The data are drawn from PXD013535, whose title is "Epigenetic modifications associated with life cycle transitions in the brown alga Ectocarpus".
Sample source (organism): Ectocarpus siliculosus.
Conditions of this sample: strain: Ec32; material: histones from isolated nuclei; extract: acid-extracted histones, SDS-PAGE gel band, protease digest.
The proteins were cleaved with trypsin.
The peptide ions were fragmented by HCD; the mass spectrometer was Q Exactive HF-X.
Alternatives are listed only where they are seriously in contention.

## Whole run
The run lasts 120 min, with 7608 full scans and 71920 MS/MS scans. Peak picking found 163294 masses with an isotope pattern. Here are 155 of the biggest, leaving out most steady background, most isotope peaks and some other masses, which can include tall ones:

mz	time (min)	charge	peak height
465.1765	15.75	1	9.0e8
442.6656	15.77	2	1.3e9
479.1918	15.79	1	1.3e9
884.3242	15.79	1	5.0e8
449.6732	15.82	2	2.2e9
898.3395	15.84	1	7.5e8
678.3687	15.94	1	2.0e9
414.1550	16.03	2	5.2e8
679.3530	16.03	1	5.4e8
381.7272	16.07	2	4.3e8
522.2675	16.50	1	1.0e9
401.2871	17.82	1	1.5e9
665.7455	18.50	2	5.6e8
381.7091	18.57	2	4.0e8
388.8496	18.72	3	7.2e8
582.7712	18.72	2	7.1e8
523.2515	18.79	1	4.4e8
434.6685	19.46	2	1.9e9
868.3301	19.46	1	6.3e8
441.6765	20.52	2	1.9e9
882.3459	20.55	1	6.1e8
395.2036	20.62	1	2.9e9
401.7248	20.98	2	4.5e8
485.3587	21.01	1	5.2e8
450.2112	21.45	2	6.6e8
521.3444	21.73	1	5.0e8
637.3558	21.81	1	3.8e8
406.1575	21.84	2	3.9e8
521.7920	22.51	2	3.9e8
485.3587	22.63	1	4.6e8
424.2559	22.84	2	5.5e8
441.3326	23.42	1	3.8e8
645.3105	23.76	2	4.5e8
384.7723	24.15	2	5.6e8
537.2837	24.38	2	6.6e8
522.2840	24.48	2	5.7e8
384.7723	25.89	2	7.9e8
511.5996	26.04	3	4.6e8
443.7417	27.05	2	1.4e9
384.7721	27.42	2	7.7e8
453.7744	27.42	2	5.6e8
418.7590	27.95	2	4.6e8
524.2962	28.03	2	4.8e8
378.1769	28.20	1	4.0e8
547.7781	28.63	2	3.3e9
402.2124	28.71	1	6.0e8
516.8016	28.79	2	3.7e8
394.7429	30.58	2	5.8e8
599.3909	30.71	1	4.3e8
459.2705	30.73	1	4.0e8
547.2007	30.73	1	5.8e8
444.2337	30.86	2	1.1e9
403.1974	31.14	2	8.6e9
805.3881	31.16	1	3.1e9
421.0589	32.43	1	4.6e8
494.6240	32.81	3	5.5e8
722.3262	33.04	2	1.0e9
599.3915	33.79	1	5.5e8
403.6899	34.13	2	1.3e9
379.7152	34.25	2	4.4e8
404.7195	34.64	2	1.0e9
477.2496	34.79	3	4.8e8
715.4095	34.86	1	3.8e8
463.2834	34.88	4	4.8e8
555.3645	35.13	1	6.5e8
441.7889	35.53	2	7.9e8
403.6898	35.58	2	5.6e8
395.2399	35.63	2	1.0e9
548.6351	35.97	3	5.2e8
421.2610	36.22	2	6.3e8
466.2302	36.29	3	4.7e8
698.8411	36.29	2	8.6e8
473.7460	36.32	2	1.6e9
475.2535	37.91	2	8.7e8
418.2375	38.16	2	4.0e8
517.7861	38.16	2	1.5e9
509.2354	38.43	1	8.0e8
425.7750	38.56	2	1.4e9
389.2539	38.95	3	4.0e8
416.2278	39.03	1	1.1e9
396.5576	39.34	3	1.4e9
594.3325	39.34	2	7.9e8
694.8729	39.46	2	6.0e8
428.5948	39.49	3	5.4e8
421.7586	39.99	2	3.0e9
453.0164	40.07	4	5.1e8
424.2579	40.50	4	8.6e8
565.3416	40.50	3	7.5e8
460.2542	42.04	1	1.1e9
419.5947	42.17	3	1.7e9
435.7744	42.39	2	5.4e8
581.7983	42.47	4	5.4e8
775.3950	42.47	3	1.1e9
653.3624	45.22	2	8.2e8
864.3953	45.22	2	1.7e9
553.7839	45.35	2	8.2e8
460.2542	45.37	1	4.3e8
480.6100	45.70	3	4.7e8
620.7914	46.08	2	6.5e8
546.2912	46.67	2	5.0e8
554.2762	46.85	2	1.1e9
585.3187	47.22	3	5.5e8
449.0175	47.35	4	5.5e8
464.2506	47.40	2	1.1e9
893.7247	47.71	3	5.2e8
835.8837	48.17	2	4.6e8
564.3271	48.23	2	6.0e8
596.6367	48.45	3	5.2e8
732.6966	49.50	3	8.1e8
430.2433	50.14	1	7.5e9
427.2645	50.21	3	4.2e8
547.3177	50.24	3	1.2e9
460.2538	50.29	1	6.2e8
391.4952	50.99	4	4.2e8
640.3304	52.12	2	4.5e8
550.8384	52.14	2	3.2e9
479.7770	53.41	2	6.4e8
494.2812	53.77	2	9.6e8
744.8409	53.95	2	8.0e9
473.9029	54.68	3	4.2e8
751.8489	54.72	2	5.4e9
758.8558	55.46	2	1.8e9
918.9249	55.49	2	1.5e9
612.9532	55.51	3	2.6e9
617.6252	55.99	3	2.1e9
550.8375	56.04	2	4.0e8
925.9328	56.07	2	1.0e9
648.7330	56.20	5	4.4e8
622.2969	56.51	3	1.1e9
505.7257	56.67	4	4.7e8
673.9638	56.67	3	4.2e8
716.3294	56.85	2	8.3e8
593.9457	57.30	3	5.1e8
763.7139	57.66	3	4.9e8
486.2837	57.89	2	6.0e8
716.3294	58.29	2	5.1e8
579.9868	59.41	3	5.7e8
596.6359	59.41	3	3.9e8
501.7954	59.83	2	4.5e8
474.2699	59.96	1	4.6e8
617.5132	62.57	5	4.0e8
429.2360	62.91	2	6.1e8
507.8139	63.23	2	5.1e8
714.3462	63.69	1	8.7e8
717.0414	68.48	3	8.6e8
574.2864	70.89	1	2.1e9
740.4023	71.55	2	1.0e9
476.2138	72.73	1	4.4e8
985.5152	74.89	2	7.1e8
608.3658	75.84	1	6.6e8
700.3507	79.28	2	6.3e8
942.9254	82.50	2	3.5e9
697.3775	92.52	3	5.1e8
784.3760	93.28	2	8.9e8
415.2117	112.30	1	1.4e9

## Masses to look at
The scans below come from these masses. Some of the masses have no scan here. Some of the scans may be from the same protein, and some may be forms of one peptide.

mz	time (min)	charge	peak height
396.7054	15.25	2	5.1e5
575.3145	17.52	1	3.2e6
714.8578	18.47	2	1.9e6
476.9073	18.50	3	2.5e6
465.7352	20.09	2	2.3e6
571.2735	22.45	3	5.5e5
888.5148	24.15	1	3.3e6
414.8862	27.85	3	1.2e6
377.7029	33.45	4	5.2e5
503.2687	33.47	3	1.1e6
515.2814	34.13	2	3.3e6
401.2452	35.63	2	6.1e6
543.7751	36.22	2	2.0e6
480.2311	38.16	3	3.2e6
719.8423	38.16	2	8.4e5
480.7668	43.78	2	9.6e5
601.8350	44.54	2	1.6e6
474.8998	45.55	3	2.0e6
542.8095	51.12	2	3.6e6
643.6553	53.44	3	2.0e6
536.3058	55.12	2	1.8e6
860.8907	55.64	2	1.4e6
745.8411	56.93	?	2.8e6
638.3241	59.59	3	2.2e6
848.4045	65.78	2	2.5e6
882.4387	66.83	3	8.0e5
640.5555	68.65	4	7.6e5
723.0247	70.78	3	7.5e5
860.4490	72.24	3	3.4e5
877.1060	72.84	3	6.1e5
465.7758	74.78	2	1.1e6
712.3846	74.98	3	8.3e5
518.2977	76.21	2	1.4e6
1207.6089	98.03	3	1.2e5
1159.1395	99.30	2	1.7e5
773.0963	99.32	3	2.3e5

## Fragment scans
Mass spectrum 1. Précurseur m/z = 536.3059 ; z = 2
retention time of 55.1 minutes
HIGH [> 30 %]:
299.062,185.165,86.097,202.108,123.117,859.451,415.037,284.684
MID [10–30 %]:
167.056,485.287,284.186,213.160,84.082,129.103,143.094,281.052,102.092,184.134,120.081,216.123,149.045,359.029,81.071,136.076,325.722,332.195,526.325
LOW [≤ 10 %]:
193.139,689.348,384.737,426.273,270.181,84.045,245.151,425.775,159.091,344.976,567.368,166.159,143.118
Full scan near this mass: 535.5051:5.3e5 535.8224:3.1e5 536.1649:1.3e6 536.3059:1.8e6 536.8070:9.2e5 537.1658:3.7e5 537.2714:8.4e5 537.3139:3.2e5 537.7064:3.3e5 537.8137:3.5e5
Proposed sequence: LVGLDEIQGK - fairly confident
Protein: Thioredoxin (Esi_0023_0152, D8LJ01)
Fragment annotation:
| m/z | ion |
|---|---|
| 84.05 | imm. E-H2O |
| 84.08 | imm. K-NH3 |
| 86.10 | imm. L/I |
| 129.10 | y1-H2O |
| 185.17 | a2 |
| 213.16 | b2 |
| 270.18 | b3 |
| 332.20 | y3 |
| 689.35 | y6 |
| 859.45 | y8 |

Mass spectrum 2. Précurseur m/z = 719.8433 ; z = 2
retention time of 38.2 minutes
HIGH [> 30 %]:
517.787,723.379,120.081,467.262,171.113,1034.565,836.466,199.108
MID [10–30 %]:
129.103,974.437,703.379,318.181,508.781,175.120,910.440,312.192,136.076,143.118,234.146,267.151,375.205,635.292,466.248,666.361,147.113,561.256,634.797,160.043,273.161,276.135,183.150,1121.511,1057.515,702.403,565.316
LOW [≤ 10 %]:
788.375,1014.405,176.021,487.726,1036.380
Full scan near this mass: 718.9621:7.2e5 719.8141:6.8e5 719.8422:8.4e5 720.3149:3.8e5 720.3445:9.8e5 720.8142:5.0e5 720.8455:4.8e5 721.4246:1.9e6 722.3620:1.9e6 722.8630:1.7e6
Proposed sequence: VAFFGEGNHM(ox)VSK - confident
Protein: SHSP domain-containing protein (Esi_0255_0014, D7FTP7)
Fragment annotation:
| m/z | ion |
|---|---|
| 120.08 | imm. F |
| 129.10 | y1-H2O |
| 143.12 | a2 |
| 147.11 | y1 |
| 171.11 | b2 |
| 234.15 | y2 |
| 318.18 | b3 |
| 487.73 | y9++ |
| 561.26 | y10++ |
| 634.80 | y11++ |
| 788.38 | y7 |
| 910.44 | y9-CH4SO |
| 974.44 | y9 |
| 1057.52 | y10-CH4SO |
| 1121.51 | y10 |

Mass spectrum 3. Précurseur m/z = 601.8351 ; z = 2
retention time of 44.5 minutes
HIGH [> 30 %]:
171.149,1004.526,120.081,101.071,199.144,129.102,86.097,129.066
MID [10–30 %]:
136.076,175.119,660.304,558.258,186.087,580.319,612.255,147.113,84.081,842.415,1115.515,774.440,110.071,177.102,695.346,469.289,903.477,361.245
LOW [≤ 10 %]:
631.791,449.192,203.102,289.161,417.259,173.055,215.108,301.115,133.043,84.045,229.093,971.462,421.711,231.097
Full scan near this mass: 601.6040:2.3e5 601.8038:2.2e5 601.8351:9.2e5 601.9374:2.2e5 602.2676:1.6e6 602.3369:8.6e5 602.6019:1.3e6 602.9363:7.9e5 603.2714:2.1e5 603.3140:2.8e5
Proposed sequence: VVTEDNLATIK - confident
Protein: threonine synthase (TS, D8LN21)
Fragment annotation:
| m/z | ion |
|---|---|
| 84.05 | imm. E-H2O |
| 84.08 | imm. K-NH3 |
| 86.10 | imm. L/I |
| 129.10 | y1-H2O |
| 147.11 | y1 |
| 171.15 | a2 |
| 199.14 | b2 |
| 361.25 | y3 |
| 774.44 | y7 |
| 903.48 | y8 |
| 1004.53 | y9 |

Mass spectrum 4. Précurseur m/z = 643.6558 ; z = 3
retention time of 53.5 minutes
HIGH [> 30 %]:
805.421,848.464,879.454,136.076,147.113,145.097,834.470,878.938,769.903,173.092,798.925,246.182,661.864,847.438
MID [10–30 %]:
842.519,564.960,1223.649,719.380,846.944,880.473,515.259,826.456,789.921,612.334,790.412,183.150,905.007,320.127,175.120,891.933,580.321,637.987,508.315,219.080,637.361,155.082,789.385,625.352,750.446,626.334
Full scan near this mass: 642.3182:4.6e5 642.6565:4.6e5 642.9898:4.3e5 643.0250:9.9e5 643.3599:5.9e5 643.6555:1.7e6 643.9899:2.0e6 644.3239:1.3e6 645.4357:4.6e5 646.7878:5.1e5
Proposed sequence: ATM(ox)ATDVSEKELEYVVK - confident
Protein: SHSP domain-containing protein (Esi_0255_0014, D7FTP7)
Fragment annotation:
| m/z | ion |
|---|---|
| 136.08 | imm. Y |
| 145.10 | a2 |
| 147.11 | y1 |
| 155.08 | b2-H2O |
| 173.09 | b2 |
| 219.08 | int M(ox)A |
| 246.18 | y2 |
| 320.13 | b3 |
| 508.32 | y4 |
| 612.33 | y10++ |
| 637.36 | y5 |
| 637.99 | parent-NH3+++ |
| 661.86 | y11++ |
| 719.38 | y12++ |
| 750.45 | y6 |
| 769.90 | y13++ |
| 805.42 | y14++ |
| 846.94 | y15-CH4SO++ |
| 847.44 | y15-CH4SO++ isotope |
| 878.94 | y15++ |
| 891.93 | b16++ |
| 1223.65 | y10 |

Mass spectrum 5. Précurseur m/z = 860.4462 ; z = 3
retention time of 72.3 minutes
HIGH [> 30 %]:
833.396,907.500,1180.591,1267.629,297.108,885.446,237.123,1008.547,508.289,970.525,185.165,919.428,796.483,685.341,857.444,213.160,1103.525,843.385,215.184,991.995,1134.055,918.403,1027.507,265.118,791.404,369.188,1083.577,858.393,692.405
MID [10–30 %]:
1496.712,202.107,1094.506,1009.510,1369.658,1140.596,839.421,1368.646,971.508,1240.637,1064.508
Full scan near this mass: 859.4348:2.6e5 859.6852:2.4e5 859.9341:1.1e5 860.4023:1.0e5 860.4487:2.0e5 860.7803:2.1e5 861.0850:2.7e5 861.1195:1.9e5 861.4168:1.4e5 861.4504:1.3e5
Proposed sequence: AKGEEAGLTILGATSGDTGSAAIYGLR - fairly confident
Protein: threonine synthase (TS, D8LN21)
Fragment annotation:
| m/z | ion |
|---|---|
| 508.29 | y4 |
| 692.41 | y6 |
| 839.42 | b9-H2O |
| 857.44 | b9 |
| 907.50 | y9 |
| 970.53 | b10 |
| 1008.55 | y10 |
| 1027.51 | b23-H2O++ |
| 1180.59 | y12 |
| 1267.63 | y13 |
| 1496.71 | y16 |

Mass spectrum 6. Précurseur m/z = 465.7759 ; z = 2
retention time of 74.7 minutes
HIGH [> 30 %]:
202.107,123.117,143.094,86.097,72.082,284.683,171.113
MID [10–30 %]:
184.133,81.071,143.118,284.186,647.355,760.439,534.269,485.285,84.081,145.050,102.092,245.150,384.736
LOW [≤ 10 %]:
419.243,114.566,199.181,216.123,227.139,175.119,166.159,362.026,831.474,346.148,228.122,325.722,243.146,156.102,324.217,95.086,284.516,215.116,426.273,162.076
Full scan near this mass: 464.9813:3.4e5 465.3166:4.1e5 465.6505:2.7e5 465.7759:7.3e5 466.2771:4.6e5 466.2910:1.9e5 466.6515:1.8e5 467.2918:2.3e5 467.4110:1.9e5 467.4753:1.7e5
Proposed sequence: VALLDLMR - confident
Protein: Thioredoxin (Esi_0023_0152, D8LJ01)
Fragment annotation:
| m/z | ion |
|---|---|
| 72.08 | imm. V |
| 86.10 | imm. L/I |
| 143.12 | a2 |
| 171.11 | b2 |
| 175.12 | y1 |
| 419.24 | y3 |
| 534.27 | y4 |
| 647.36 | y5 |
| 760.44 | y6 |
| 831.47 | y7 |

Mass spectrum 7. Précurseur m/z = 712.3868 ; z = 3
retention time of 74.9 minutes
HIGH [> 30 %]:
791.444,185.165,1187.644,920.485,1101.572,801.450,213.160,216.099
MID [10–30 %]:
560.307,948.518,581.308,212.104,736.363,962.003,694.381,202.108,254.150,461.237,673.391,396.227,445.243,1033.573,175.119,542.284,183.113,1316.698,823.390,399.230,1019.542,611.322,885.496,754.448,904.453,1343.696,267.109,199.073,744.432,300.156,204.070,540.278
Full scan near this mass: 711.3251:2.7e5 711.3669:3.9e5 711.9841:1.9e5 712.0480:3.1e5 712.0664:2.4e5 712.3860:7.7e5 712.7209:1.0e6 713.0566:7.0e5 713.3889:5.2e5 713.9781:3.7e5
Proposed sequence: ARPAGFLTASEIEPLSTAFR as its M+1 isotope - fairly confident
Protein: Thioredoxin (Esi_0023_0152, D8LJ01)
Fragment annotation:
| m/z | ion |
|---|---|
| 175.12 | y1 |
| 396.23 | y7++ |
| 542.28 | b11-H2O++ |
| 581.31 | y5 |
| 791.44 | y7 |
| 885.50 | b9 |
| 920.49 | y8 |
| 1033.57 | y9 |
| 1101.57 | b11 |
| 1343.70 | b13 |

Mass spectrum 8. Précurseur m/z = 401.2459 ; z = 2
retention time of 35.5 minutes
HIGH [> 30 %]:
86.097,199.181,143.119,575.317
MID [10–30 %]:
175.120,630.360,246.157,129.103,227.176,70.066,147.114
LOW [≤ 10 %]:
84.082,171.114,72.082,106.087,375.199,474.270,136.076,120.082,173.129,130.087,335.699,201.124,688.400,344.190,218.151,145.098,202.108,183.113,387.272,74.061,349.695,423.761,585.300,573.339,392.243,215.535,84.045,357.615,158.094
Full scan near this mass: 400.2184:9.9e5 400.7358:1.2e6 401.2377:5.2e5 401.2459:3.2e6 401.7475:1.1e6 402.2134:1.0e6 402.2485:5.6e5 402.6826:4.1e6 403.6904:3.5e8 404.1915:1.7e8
Proposed sequence: LLTVEAR - fairly confident
Protein: SHSP domain-containing protein (Esi_0255_0014, D7FTP7)
Fragment annotation:
| m/z | ion |
|---|---|
| 72.08 | imm. V |
| 74.06 | imm. T |
| 84.05 | imm. E-H2O |
| 86.10 | imm. L/I |
| 158.09 | y1-NH3 |
| 173.13 | int TV-CO |
| 175.12 | y1 |
| 183.11 | int TV-H2O |
| 199.18 | a2 |
| 201.12 | int TV |
| 227.18 | b2 |
| 246.16 | y2 |
| 335.70 | y6-H2O++ |
| 375.20 | y3 |
| 392.24 | parent-H2O++ |
| 474.27 | y4 |
| 575.32 | y5 |
| 688.40 | y6 |

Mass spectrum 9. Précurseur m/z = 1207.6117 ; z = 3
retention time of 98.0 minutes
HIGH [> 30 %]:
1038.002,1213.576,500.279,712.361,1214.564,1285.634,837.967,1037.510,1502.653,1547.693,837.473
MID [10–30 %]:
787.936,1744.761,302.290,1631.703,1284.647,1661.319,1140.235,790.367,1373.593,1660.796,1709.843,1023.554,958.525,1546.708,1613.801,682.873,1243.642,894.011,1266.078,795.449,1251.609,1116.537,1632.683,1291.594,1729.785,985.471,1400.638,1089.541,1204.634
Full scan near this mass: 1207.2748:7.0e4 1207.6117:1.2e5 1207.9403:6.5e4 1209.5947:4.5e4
Proposed sequence: TTPPPPVVAHPPFDLPLVLEEC(cam)PMC(cam)IPDPEVR as its M+1 isotope - fairly confident
Protein: SHSP domain-containing protein (Esi_0255_0014, D7FTP7)
Fragment annotation:
| m/z | ion |
|---|---|
| 500.28 | y4 |
| 712.36 | y6 |
| 985.47 | y8 |
| 1116.54 | y9 |
| 1213.58 | y10 |
| 1243.64 | b23-H2O++ |
| 1373.59 | y11 |
| 1502.65 | y12 |
| 1631.70 | y13 |
| 1660.80 | y29++ |
| 1744.76 | y14 |

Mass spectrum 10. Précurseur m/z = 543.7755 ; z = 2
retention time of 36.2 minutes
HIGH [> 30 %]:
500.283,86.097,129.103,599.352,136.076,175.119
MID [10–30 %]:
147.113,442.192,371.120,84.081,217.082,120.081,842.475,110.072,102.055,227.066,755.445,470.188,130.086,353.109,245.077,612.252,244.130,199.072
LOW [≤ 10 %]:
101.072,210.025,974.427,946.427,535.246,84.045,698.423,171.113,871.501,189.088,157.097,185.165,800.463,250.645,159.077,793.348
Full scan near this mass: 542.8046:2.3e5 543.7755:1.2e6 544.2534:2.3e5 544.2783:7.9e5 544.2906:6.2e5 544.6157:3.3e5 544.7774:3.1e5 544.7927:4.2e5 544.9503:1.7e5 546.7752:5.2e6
Proposed sequence: EDSGVVPVER - confident
Protein: SHSP domain-containing protein (Esi_0255_0014, D7FTP7)
Fragment annotation:
| m/z | ion |
|---|---|
| 84.05 | imm. E-H2O |
| 102.06 | a1 |
| 129.10 | int GV-CO |
| 157.10 | int GV |
| 175.12 | y1 |
| 217.08 | a2 |
| 227.07 | b2-H2O |
| 244.13 | int SGV |
| 245.08 | b2 |
| 371.12 | b4-H2O |
| 470.19 | b5-H2O |
| 500.28 | y4 |
| 599.35 | y5 |
| 698.42 | y6 |
| 755.45 | y7 |
| 842.48 | y8 |

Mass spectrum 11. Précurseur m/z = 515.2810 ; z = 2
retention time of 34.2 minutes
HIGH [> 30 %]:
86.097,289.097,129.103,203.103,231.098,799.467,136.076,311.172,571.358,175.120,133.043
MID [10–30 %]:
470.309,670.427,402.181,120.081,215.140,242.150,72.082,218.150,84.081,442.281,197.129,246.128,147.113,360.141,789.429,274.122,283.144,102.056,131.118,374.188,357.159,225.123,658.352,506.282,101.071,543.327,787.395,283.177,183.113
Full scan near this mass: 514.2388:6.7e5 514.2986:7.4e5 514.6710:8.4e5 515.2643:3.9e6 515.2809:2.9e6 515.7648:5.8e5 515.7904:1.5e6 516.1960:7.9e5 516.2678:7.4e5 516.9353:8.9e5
Proposed sequence: TEEVTPVVR - confident
Protein: threonine synthase (TS, D8LN21)
Fragment annotation:
| m/z | ion |
|---|---|
| 72.08 | imm. V |
| 102.06 | imm. E |
| 175.12 | y1 |
| 203.10 | a2 |
| 231.10 | b2 |
| 360.14 | b3 |
| 470.31 | y4 |
| 506.28 | parent-H2O++ |
| 571.36 | y5 |
| 670.43 | y6 |
| 799.47 | y7 |

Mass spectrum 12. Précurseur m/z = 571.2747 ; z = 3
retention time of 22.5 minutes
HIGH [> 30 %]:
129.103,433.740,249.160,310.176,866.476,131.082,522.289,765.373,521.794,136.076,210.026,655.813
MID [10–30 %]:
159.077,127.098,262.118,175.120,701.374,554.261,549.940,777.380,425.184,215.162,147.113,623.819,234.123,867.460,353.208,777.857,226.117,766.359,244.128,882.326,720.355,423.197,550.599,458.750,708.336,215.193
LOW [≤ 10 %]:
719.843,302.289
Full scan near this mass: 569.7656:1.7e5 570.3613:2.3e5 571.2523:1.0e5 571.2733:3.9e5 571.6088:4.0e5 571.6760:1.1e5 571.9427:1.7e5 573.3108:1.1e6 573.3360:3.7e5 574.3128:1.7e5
Proposed sequence: SADKGSEGSKGWVM(ox)TR - fairly confident
Protein: SHSP domain-containing protein (Esi_0255_0014, D7FTP7)
Fragment annotation:
| m/z | ion |
|---|---|
| 131.08 | a2 |
| 159.08 | b2 |
| 175.12 | y1 |
| 423.20 | y3 |
| 549.94 | parent-CH4SO+++ |
| 655.81 | y12++ |
| 701.37 | y6-CH4SO |
| 765.37 | y6 |
| 777.38 | y14++ |

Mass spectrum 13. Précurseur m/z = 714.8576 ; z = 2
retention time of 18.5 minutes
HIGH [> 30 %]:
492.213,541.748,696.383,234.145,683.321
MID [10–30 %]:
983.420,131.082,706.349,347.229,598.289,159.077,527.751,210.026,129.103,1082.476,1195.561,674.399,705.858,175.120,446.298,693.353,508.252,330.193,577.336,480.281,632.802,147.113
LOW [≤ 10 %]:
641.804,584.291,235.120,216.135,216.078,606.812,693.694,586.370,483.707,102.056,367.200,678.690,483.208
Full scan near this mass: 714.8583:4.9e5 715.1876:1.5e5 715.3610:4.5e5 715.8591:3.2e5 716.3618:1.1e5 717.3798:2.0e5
Proposed sequence: TTREENHDVISK - fairly confident
Protein: SHSP domain-containing protein (Esi_0255_0014, D7FTP7)
Fragment annotation:
| m/z | ion |
|---|---|
| 102.06 | imm. E |
| 129.10 | y1-H2O |
| 147.11 | y1 |
| 216.14 | y2-H2O |
| 234.15 | y2 |
| 347.23 | y3 |
| 446.30 | y4 |
| 483.21 | b8-H2O++ |
| 483.71 | b8-H2O++ isotope |
| 492.21 | b8++ |
| 541.75 | b9++ |
| 598.29 | b10++ |
| 632.80 | b11-H2O++ |
| 641.80 | b11++ |
| 705.86 | parent-H2O++ |
| 706.35 | parent-NH3++ |
| 983.42 | b8 |

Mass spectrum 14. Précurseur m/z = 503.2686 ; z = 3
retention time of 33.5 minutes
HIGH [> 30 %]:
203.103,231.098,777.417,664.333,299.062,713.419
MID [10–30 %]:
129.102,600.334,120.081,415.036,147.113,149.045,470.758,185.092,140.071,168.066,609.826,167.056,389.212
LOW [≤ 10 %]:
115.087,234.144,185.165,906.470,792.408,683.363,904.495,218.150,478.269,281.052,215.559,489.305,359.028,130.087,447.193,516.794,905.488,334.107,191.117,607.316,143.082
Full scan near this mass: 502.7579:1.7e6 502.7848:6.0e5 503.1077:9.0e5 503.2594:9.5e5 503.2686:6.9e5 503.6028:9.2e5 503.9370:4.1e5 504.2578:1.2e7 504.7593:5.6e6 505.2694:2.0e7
Proposed sequence: AAFADKPFREEVK - fairly confident
Protein: threonine synthase (TS, D8LN21)
Fragment annotation:
| m/z | ion |
|---|---|
| 115.09 | a2 |
| 120.08 | imm. F |
| 129.10 | y1-H2O |
| 130.09 | y1-NH3 |
| 143.08 | b2 |
| 147.11 | y1 |
| 516.79 | y8++ |
| 609.83 | y10++ |
| 683.36 | y11++ |
| 904.50 | y7 |
Probable second peptide in the scan: TELGEM(ox)IAK/2 at m/z 504.26, with y2 218.15, b2 231.10, y4 478.27, y5 607.32, y6 664.33, y7 777.42

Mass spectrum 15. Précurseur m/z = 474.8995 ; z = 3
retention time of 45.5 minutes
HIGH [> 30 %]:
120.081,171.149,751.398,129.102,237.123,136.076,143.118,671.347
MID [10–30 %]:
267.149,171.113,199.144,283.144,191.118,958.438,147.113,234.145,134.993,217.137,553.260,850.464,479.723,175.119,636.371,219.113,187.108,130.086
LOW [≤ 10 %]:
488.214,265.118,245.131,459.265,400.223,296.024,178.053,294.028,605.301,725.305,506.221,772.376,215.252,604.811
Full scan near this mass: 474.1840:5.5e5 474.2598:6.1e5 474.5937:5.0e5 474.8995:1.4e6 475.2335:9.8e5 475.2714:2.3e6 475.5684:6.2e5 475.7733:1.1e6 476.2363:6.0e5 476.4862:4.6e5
Compared with scan 2, this peptide measures about 16.00 Da lighter. Shared peaks include that scan's b2, y1 and y2. Moved by the same mass, divided by the ion's charge: scan 2's y7 to 772.38, y9 to 958.44, y9++ to 479.72, y10++ to 553.26.
Proposed sequence: VAFFGEGNHMVSK - confident
Protein: SHSP domain-containing protein (Esi_0255_0014, D7FTP7)
Fragment annotation:
| m/z | ion |
|---|---|
| 120.08 | imm. F |
| 129.10 | y1-H2O |
| 130.09 | y1-NH3 |
| 143.12 | a2 |
| 147.11 | y1 |
| 171.11 | b2 |
| 234.15 | y2 |
| 479.72 | y9++ |
| 553.26 | y10++ |
| 772.38 | y7 |
| 958.44 | y9 |

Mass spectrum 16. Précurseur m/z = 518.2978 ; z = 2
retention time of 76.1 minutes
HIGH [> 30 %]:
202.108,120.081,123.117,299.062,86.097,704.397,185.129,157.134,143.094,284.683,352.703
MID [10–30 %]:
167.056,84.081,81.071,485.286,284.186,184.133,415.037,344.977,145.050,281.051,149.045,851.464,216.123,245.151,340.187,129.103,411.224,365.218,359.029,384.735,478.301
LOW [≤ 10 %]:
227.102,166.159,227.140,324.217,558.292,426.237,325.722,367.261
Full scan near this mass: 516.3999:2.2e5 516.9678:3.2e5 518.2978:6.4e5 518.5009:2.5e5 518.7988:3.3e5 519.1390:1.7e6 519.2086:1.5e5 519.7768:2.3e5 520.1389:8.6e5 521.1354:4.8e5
Proposed sequence: LAFPELAFK - confident
Protein: threonine synthase (TS, D8LN21)
Fragment annotation:
| m/z | ion |
|---|---|
| 84.08 | imm. K-NH3 |
| 86.10 | imm. L/I |
| 120.08 | imm. F |
| 129.10 | y1-H2O |
| 157.13 | a2 |
| 185.13 | b2 |
| 340.19 | int PEL |
| 352.70 | y6++ |
| 365.22 | y3 |
| 411.22 | int PELA |
| 426.24 | y7++ |
| 478.30 | y4 |
| 558.29 | b5 |
| 704.40 | y6 |
| 851.46 | y7 |

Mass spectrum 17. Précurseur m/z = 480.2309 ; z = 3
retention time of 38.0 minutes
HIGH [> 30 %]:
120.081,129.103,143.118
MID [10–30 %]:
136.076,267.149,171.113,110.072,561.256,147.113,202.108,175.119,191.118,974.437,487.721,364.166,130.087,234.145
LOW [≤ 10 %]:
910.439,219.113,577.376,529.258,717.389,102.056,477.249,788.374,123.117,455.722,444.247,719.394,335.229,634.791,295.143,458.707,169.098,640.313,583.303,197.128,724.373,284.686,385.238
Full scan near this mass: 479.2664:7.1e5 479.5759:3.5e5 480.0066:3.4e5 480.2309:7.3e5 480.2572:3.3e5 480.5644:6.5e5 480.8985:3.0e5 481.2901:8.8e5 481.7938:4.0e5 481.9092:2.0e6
Same neutral mass as scan 2, in a different charge state and at about the same time. Shared peaks include that scan's b2, y1, y2, y7, y9, y9++, y10++ and y11++.
Proposed sequence: VAFFGEGNHM(ox)VSK - confident
Protein: SHSP domain-containing protein (Esi_0255_0014, D7FTP7)
Fragment annotation:
| m/z | ion |
|---|---|
| 102.06 | imm. E |
| 110.07 | imm. H |
| 120.08 | imm. F |
| 129.10 | y1-H2O |
| 130.09 | y1-NH3 |
| 143.12 | a2 |
| 147.11 | y1 |
| 171.11 | b2 |
| 191.12 | int AF-CO |
| 219.11 | int AF |
| 234.15 | y2 |
| 267.15 | int FF-CO |
| 295.14 | int FF |
| 455.72 | y9-CH4SO++ |
| 487.72 | y9++ |
| 529.26 | y10-CH4SO++ |
| 561.26 | y10++ |
| 634.79 | y11++ |
| 724.37 | y7-CH4SO |
| 788.37 | y7 |
| 910.44 | y9-CH4SO |
| 974.44 | y9 |

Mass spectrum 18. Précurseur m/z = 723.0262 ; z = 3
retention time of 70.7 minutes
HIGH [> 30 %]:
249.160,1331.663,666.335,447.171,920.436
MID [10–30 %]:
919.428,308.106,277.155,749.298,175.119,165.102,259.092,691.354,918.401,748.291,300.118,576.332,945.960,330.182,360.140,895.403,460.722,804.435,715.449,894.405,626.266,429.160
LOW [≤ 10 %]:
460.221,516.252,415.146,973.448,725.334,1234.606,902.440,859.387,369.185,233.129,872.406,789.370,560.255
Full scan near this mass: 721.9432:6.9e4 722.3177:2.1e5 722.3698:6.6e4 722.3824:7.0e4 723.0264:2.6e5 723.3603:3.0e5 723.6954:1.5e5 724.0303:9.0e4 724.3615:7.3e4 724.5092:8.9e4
Proposed sequence: YISTEEIPSDDLLDLC(cam)KR - fairly confident
Protein: threonine synthase (TS, D8LN21)
Fragment annotation:
| m/z | ion |
|---|---|
| 175.12 | y1 |
| 249.16 | a2 |
| 259.09 | int EE |
| 277.16 | b2 |
| 300.12 | int PSD |
| 360.14 | int TEE |
| 415.15 | int PSDD |
| 447.17 | int STEE |
| 576.33 | y4 |
| 666.34 | y11++ |
| 691.35 | y5 |
| 804.44 | y6 |
| 902.44 | y15++ |
| 945.96 | y16++ |
| 1234.61 | y10 |
| 1331.66 | y11 |

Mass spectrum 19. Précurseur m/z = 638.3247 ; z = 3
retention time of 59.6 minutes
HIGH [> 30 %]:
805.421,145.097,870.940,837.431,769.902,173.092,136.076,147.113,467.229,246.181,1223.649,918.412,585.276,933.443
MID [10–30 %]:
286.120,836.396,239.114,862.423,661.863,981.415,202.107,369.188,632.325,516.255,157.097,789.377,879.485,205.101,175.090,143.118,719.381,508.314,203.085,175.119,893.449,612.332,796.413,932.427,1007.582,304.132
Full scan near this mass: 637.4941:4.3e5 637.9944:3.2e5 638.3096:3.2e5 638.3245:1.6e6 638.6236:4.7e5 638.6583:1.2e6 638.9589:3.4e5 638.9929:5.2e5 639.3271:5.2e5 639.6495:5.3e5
Relative to scan 4, the neutral mass is about 15.99 Da lighter. The peaks in common include scan 4's y2, y4, y10, y10++, y11++, y12++, y13++ and y14++. Moved by the same mass, divided by the ion's charge: that scan's b3 to 304.13, y15++ to 870.94.
Proposed sequence: ATMATDVSEKELEYVVK - confident
Protein: SHSP domain-containing protein (Esi_0255_0014, D7FTP7)
Fragment annotation:
| m/z | ion |
|---|---|
| 136.08 | imm. Y |
| 145.10 | a2 |
| 147.11 | y1 |
| 173.09 | b2 |
| 175.09 | int MA-CO |
| 203.09 | int MA |
| 246.18 | y2 |
| 286.12 | b3-H2O |
| 304.13 | b3 |
| 508.31 | y4 |
| 612.33 | y10++ |
| 632.33 | parent-H2O+++ |
| 661.86 | y11++ |
| 719.38 | y12++ |
| 769.90 | y13++ |
| 796.41 | y14-H2O++ |
| 805.42 | y14++ |
| 862.42 | y15-NH3++ |
| 870.94 | y15++ |
| 879.49 | y7 |
| 1007.58 | y8 |
| 1223.65 | y10 |

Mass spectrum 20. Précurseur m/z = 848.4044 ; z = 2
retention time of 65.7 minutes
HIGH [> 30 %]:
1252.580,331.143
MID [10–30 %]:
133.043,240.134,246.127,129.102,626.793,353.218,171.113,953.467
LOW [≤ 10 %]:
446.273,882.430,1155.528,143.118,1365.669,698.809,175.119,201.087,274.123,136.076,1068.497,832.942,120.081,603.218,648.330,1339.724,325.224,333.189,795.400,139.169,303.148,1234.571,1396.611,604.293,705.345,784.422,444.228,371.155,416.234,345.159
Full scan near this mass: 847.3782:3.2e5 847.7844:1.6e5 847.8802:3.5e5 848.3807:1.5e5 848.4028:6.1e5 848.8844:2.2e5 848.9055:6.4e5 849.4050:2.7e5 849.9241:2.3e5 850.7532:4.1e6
Proposed sequence: AVC(cam)LPSDASFSDISAR - confident
Protein: SHSP domain-containing protein (Esi_0255_0014, D7FTP7)
Fragment annotation:
| m/z | ion |
|---|---|
| 120.08 | imm. F |
| 133.04 | imm. C(cam) |
| 143.12 | a2 |
| 171.11 | b2 |
| 175.12 | y1 |
| 246.13 | int C(cam)L-CO |
| 274.12 | int C(cam)L |
| 303.15 | a3 |
| 331.14 | b3 |
| 333.19 | y3 |
| 371.16 | int PSDA |
| 416.23 | a4 |
| 444.23 | b4 |
| 446.27 | y4 |
| 626.79 | y12++ |
| 648.33 | y6 |
| 795.40 | y7 |
| 882.43 | y8 |
| 953.47 | y9 |
| 1068.50 | y10 |
| 1155.53 | y11 |
| 1234.57 | y12-H2O |
| 1252.58 | y12 |
| 1365.67 | y13 |

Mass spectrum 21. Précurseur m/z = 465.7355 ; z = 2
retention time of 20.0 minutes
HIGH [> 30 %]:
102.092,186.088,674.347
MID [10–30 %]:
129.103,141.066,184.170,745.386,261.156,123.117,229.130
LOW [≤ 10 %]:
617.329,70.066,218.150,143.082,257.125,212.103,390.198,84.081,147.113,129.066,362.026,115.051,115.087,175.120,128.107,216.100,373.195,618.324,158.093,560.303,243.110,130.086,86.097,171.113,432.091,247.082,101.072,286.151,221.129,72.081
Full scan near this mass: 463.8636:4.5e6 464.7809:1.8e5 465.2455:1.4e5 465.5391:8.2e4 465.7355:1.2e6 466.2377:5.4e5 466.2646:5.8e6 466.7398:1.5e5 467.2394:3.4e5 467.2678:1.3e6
Proposed sequence: GGAAGGGLEGGK - confident
Protein: SHSP domain-containing protein (Esi_0255_0014, D7FTP7)
Fragment annotation:
| m/z | ion |
|---|---|
| 84.08 | imm. K-NH3 |
| 86.10 | imm. L/I |
| 115.05 | b2 |
| 129.10 | y1-H2O |
| 130.09 | y1-NH3 |
| 147.11 | y1 |
| 158.09 | a3 |
| 186.09 | b3 |
| 229.13 | a4 |
| 243.11 | int AGGG |
| 257.13 | b4 |
| 261.16 | y3 |
| 373.20 | y9++ |
| 390.20 | y4 |
| 560.30 | y6 |
| 617.33 | y7 |
| 674.35 | y8 |
| 745.39 | y9 |

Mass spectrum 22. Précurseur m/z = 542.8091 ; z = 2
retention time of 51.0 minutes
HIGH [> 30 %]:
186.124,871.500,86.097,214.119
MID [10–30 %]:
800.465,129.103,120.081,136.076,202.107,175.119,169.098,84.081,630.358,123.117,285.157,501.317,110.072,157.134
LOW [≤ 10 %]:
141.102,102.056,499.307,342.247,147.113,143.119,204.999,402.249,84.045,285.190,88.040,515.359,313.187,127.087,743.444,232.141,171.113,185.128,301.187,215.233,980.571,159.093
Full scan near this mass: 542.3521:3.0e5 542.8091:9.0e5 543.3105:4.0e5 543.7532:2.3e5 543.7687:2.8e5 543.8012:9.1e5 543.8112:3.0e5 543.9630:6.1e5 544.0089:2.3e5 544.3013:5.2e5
Proposed sequence: NVAGLEVAVGR - confident
Protein: SHSP domain-containing protein (Esi_0255_0014, D7FTP7)
Fragment annotation:
| m/z | ion |
|---|---|
| 84.05 | imm. E-H2O |
| 86.10 | imm. L/I |
| 102.06 | imm. E |
| 143.12 | int VA-CO |
| 171.11 | int VA |
| 175.12 | y1 |
| 186.12 | a2 |
| 214.12 | b2 |
| 232.14 | y2 |
| 285.16 | b3 |
| 402.25 | y4 |
| 501.32 | y5 |
| 630.36 | y6 |
| 743.44 | y7 |
| 800.47 | y8 |
| 871.50 | y9 |

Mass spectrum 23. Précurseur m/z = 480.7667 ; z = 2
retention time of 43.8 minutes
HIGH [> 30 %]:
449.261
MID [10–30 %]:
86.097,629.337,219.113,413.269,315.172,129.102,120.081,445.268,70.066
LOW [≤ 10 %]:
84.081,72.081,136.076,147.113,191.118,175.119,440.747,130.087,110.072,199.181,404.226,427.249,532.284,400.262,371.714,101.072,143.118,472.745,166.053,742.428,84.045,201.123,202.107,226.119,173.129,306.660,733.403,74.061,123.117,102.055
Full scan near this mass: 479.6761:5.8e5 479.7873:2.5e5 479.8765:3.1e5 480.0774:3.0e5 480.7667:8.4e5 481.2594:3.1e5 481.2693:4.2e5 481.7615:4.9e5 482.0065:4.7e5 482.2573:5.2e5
Proposed sequence: FALPQGATR - confident
Protein: SHSP domain-containing protein (Esi_0255_0014, D7FTP7)
Fragment annotation:
| m/z | ion |
|---|---|
| 70.07 | imm. P |
| 74.06 | imm. T |
| 84.05 | imm. Q-NH3 |
| 86.10 | imm. L/I |
| 101.07 | imm. Q |
| 120.08 | imm. F |
| 175.12 | y1 |
| 191.12 | a2 |
| 219.11 | b2 |
| 306.66 | y6-NH3++ |
| 315.17 | y6++ |
| 371.71 | y7++ |
| 404.23 | y4 |
| 532.28 | y5 |
| 629.34 | y6 |
| 742.43 | y7 |

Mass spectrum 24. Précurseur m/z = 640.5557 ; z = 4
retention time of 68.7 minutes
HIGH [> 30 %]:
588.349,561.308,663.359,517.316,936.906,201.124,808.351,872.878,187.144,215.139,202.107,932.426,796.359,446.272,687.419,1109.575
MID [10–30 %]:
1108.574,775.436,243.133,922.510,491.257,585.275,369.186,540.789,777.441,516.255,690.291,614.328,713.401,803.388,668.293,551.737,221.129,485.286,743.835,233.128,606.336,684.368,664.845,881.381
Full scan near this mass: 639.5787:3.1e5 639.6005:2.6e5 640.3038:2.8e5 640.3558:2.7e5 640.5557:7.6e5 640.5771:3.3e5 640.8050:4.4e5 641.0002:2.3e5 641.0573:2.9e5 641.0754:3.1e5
Proposed sequence: DMWHGDGSVRFPTEEQVAATVAR - fairly confident
Protein: SHSP domain-containing protein (Esi_0255_0014, D7FTP7)
Fragment annotation:
| m/z | ion |
|---|---|
| 446.27 | y4 |
| 517.32 | y5 |
| 588.35 | y6 |
| 687.42 | y7 |
| 743.84 | b13++ |
| 808.35 | b14++ |
| 872.88 | b15++ |
| 936.91 | b16++ |

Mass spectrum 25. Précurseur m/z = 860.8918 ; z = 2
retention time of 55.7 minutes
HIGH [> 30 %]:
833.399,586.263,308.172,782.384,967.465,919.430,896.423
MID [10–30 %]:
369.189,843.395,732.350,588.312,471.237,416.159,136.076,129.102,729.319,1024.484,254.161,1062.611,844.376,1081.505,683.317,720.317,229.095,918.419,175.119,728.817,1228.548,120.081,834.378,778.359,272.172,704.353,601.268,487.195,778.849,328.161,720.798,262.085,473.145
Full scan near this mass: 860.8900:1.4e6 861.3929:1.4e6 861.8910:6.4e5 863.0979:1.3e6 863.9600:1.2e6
Proposed sequence: VAHYDPVNAGGM(ox)NNVF - confident
Protein: SHSP domain-containing protein (Esi_0255_0014, D7FTP7)
Fragment annotation:
| m/z | ion |
|---|---|
| 120.08 | imm. F |
| 136.08 | imm. Y |
| 229.10 | int NN |
| 262.09 | int M(ox)N |
| 308.17 | b3 |
| 328.16 | int NNV |
| 416.16 | int HYD |
| 471.24 | b4 |
| 487.20 | int AHYD |
| 586.26 | b5 |
| 683.32 | b6 |
| 728.82 | b14++ |
| 729.32 | b14++ isotope |
| 778.36 | b15++ |
| 782.38 | b7 |
| 896.42 | b8 |
| 967.47 | b9 |
| 1024.48 | b10 |
| 1081.51 | b11 |
| 1228.55 | b12 |

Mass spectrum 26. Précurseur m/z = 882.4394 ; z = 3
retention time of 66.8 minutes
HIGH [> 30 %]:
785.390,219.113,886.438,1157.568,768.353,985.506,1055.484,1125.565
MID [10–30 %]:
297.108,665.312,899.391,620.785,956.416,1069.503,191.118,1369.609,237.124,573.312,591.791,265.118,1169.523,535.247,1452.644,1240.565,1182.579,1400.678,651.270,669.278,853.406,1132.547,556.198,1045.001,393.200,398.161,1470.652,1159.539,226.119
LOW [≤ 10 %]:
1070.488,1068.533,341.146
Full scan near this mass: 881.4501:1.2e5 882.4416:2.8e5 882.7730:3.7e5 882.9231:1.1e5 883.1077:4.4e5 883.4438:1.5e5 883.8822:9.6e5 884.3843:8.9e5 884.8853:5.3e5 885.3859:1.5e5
Proposed sequence: FALPQGATRDDVELM(ox)VTPDNNGLR - fairly confident
Protein: SHSP domain-containing protein (Esi_0255_0014, D7FTP7)
Fragment annotation:
| m/z | ion |
|---|---|
| 191.12 | a2 |
| 219.11 | b2 |
| 226.12 | int PQ |
| 393.20 | y7++ |
| 573.31 | y5 |
| 785.39 | y7 |
| 886.44 | y8 |
| 985.51 | y9 |
| 1045.00 | y19++ |
| 1125.57 | y21-CH4SO++ |
| 1132.55 | y10 |
| 1157.57 | y21++ |
| 1400.68 | b13 |

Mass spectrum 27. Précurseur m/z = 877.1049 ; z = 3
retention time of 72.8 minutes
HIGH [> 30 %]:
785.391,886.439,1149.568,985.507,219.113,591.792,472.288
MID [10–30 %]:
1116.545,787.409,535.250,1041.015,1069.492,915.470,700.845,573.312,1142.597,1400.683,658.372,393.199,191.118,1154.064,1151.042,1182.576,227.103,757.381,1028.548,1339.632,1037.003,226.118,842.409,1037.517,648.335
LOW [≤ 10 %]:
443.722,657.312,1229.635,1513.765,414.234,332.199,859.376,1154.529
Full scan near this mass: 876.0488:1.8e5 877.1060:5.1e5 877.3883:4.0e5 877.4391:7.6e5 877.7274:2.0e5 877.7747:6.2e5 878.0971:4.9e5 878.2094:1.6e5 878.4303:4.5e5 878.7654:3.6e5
Against scan 26, this peptide measures about 16.00 Da lighter. The peaks in common include that scan's b2, b13, y5, y7, y7++, y8 and y9. Shifted by that mass, divided by the ion's charge: scan 26's y10 to 1116.55, y19++ to 1037.00, y21++ to 1149.57.
Proposed sequence: FALPQGATRDDVELMVTPDNNGLR - fairly confident
Protein: SHSP domain-containing protein (Esi_0255_0014, D7FTP7)
Fragment annotation:
| m/z | ion |
|---|---|
| 191.12 | a2 |
| 219.11 | b2 |
| 226.12 | int PQ |
| 332.20 | b3 |
| 393.20 | y7++ |
| 443.72 | y8++ |
| 573.31 | y5 |
| 700.85 | b13++ |
| 757.38 | b14++ |
| 785.39 | y7 |
| 886.44 | y8 |
| 985.51 | y9 |
| 1037.00 | y19++ |
| 1116.55 | y10 |
| 1149.57 | y21++ |
| 1229.64 | y11 |
| 1400.68 | b13 |
| 1513.77 | b14 |

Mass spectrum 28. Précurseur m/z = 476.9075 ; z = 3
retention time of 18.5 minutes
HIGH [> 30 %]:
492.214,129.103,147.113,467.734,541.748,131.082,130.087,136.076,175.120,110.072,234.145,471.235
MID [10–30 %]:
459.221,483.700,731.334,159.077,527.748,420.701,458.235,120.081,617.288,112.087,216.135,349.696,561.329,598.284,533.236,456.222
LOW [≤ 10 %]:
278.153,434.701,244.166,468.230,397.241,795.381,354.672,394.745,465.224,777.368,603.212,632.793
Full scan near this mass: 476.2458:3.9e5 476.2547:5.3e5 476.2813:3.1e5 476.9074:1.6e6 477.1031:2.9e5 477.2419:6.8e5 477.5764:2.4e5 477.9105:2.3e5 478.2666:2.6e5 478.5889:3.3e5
Same neutral mass as scan 13, at another charge and at about the same time. Recurring here: that scan's b8++, b9++, b10++, y1 and y2.
Proposed sequence: TTREENHDVISK - confident
Protein: SHSP domain-containing protein (Esi_0255_0014, D7FTP7)
Fragment annotation:
| m/z | ion |
|---|---|
| 110.07 | imm. H |
| 112.09 | imm. R-NH3 |
| 129.10 | y1-H2O |
| 130.09 | y1-NH3 |
| 147.11 | y1 |
| 216.14 | y2-H2O |
| 234.15 | y2 |
| 349.70 | y6++ |
| 434.70 | b7++ |
| 471.24 | y8++ |
| 483.70 | b8-NH3++ |
| 492.21 | b8++ |
| 533.24 | b9-NH3++ |
| 541.75 | b9++ |
| 561.33 | y5 |
| 598.28 | b10++ |
| 617.29 | b5 |
| 731.33 | b6 |

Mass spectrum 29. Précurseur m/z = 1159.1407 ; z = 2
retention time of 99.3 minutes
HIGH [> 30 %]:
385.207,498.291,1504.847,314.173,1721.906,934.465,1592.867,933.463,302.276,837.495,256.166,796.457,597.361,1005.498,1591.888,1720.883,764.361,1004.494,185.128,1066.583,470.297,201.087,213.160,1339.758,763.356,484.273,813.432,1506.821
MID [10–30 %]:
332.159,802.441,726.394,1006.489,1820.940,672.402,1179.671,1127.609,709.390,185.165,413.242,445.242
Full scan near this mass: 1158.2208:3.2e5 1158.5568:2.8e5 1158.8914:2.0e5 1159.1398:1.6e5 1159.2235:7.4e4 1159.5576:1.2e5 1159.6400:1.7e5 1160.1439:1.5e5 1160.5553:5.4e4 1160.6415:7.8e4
Proposed sequence: ALAELVESPEVITQKPSFIVF - confident
Protein: Thioredoxin (Esi_0023_0152, D8LJ01)
Fragment annotation:
| m/z | ion |
|---|---|
| 185.13 | b2 |
| 185.17 | int LV-CO |
| 201.09 | int AE |
| 213.16 | int LV |
| 256.17 | b3 |
| 314.17 | int LAE |
| 332.16 | int PSF |
| 385.21 | b4 |
| 413.24 | int AELV |
| 445.24 | int PSFI |
| 470.30 | a5 |
| 498.29 | b5 |
| 597.36 | b6 |
| 709.39 | y6 |
| 726.39 | b7 |
| 813.43 | b8 |
| 837.50 | y7 |
| 1066.58 | y9 |
| 1179.67 | y10 |
| 1504.85 | y13 |
| 1591.89 | y14 |
| 1720.88 | y15 |

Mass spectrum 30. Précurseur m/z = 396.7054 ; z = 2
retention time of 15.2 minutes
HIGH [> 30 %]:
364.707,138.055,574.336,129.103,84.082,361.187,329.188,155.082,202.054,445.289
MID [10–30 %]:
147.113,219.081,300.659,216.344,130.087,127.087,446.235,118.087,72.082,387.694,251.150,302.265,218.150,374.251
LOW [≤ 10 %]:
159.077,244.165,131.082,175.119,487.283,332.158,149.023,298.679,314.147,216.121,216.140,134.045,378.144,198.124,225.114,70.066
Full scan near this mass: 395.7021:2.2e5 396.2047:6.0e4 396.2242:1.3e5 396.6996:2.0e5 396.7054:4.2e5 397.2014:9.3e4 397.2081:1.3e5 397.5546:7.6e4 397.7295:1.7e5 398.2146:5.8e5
Proposed sequence: AM(ox)EAARK - fairly confident; else M(ox)AEARAK - doubtful
More than one sequence is compatible with the scan.
Fragment annotation, taking the likeliest candidate:
| m/z | ion |
|---|---|
| 84.08 | imm. K-NH3 |
| 129.10 | y1-H2O |
| 130.09 | y1-NH3 |
| 147.11 | y1 |
| 155.08 | b2-CH4SO |
| 219.08 | b2 |
| 329.19 | y6-CH4SO++ |
| 361.19 | y6++ |
| 364.71 | parent-CH4SO++ |
| 374.25 | y3 |
| 445.29 | y4 |
| 574.34 | y5 |

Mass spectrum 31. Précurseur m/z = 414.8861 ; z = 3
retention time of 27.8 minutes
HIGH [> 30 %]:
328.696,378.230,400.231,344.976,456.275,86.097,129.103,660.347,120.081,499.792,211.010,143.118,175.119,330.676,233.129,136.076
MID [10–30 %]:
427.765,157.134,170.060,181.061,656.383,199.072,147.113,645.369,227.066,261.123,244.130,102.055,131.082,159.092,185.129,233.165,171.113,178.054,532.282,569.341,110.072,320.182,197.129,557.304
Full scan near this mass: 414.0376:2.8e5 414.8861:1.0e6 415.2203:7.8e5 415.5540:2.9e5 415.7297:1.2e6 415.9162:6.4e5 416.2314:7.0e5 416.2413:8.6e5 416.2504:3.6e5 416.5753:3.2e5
Proposed sequence: EDSGVVPVERR - confident
Protein: SHSP domain-containing protein (Esi_0255_0014, D7FTP7)
Fragment annotation:
| m/z | ion |
|---|---|
| 102.06 | a1 |
| 175.12 | y1 |
| 227.07 | b2-H2O |
| 244.13 | int SGV |
| 320.18 | y5-NH3++ |
| 328.70 | y5++ |
| 378.23 | y6++ |
| 427.77 | y7++ |
| 456.28 | y8++ |
| 499.79 | y9++ |
| 557.30 | y10++ |
| 656.38 | y5 |

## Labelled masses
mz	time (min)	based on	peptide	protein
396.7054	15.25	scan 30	AM(ox)EAARK	-
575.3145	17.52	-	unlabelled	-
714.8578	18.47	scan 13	TTREENHDVISK	SHSP domain-containing protein (D7FTP7)
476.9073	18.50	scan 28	TTREENHDVISK	SHSP domain-containing protein (D7FTP7)
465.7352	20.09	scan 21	GGAAGGGLEGGK	SHSP domain-containing protein (D7FTP7)
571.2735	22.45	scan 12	SADKGSEGSKGWVM(ox)TR	SHSP domain-containing protein (D7FTP7)
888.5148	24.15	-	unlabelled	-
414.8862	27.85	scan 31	EDSGVVPVERR	SHSP domain-containing protein (D7FTP7)
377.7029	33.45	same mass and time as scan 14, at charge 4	AAFADKPFREEVK	threonine synthase (D8LN21)
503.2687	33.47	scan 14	AAFADKPFREEVK	threonine synthase (D8LN21)
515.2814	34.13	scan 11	TEEVTPVVR	threonine synthase (D8LN21)
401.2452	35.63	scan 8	LLTVEAR	SHSP domain-containing protein (D7FTP7)
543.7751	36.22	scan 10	EDSGVVPVER	SHSP domain-containing protein (D7FTP7)
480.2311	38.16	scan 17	VAFFGEGNHM(ox)VSK	SHSP domain-containing protein (D7FTP7)
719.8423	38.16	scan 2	VAFFGEGNHM(ox)VSK	SHSP domain-containing protein (D7FTP7)
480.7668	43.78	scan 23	FALPQGATR	SHSP domain-containing protein (D7FTP7)
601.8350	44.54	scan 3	VVTEDNLATIK	threonine synthase (D8LN21)
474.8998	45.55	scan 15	VAFFGEGNHMVSK	SHSP domain-containing protein (D7FTP7)
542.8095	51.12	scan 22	NVAGLEVAVGR	SHSP domain-containing protein (D7FTP7)
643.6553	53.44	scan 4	ATM(ox)ATDVSEKELEYVVK	SHSP domain-containing protein (D7FTP7)
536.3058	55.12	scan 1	LVGLDEIQGK	Thioredoxin (D8LJ01)
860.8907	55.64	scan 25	VAHYDPVNAGGM(ox)NNVF	SHSP domain-containing protein (D7FTP7)
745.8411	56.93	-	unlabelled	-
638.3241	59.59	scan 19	ATMATDVSEKELEYVVK	SHSP domain-containing protein (D7FTP7)
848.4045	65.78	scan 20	AVC(cam)LPSDASFSDISAR	SHSP domain-containing protein (D7FTP7)
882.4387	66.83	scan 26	FALPQGATRDDVELM(ox)VTPDNNGLR	SHSP domain-containing protein (D7FTP7)
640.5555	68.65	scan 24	DMWHGDGSVRFPTEEQVAATVAR	SHSP domain-containing protein (D7FTP7)
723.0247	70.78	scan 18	YISTEEIPSDDLLDLC(cam)KR	threonine synthase (D8LN21)
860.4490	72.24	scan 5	AKGEEAGLTILGATSGDTGSAAIYGLR	threonine synthase (D8LN21)
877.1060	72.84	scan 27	FALPQGATRDDVELMVTPDNNGLR	SHSP domain-containing protein (D7FTP7)
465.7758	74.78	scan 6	VALLDLMR	Thioredoxin (D8LJ01)
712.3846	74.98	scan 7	ARPAGFLTASEIEPLSTAFR as its M+1 isotope	Thioredoxin (D8LJ01)
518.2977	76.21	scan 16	LAFPELAFK	threonine synthase (D8LN21)
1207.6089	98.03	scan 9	TTPPPPVVAHPPFDLPLVLEEC(cam)PMC(cam)IPDPEVR as its M+1 isotope	SHSP domain-containing protein (D7FTP7)
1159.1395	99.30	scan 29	ALAELVESPEVITQKPSFIVF	Thioredoxin (D8LJ01)
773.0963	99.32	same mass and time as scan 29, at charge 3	ALAELVESPEVITQKPSFIVF	Thioredoxin (D8LJ01)

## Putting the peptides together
- Scans 1, 6, 7 and 29: 4 peptides of Thioredoxin (Esi_0023_0152, D8LJ01). These scans cover residues 375-395, 427-446, 448-457 and 472-479 of its 528 residues.
- Scans 2, 4, 8, 9, 10, 12, 13, 15, 17, 19, 20, 21, 22, 23, 24, 25, 26, 27, 28 and 31: 15 peptides of SHSP domain-containing protein (Esi_0255_0014, D7FTP7). These scans cover residues 81-112, 141-175, 214-229, 233-243, 288-310, 325-394, 405-416 and 420-430 of its 442 residues.
- Scans 3, 5, 11, 14, 16 and 18: 6 peptides of threonine synthase (TS, D8LN21). These scans cover residues 63-71, 76-93, 100-108, 146-172, 222-234 and 392-402 of its 492 residues.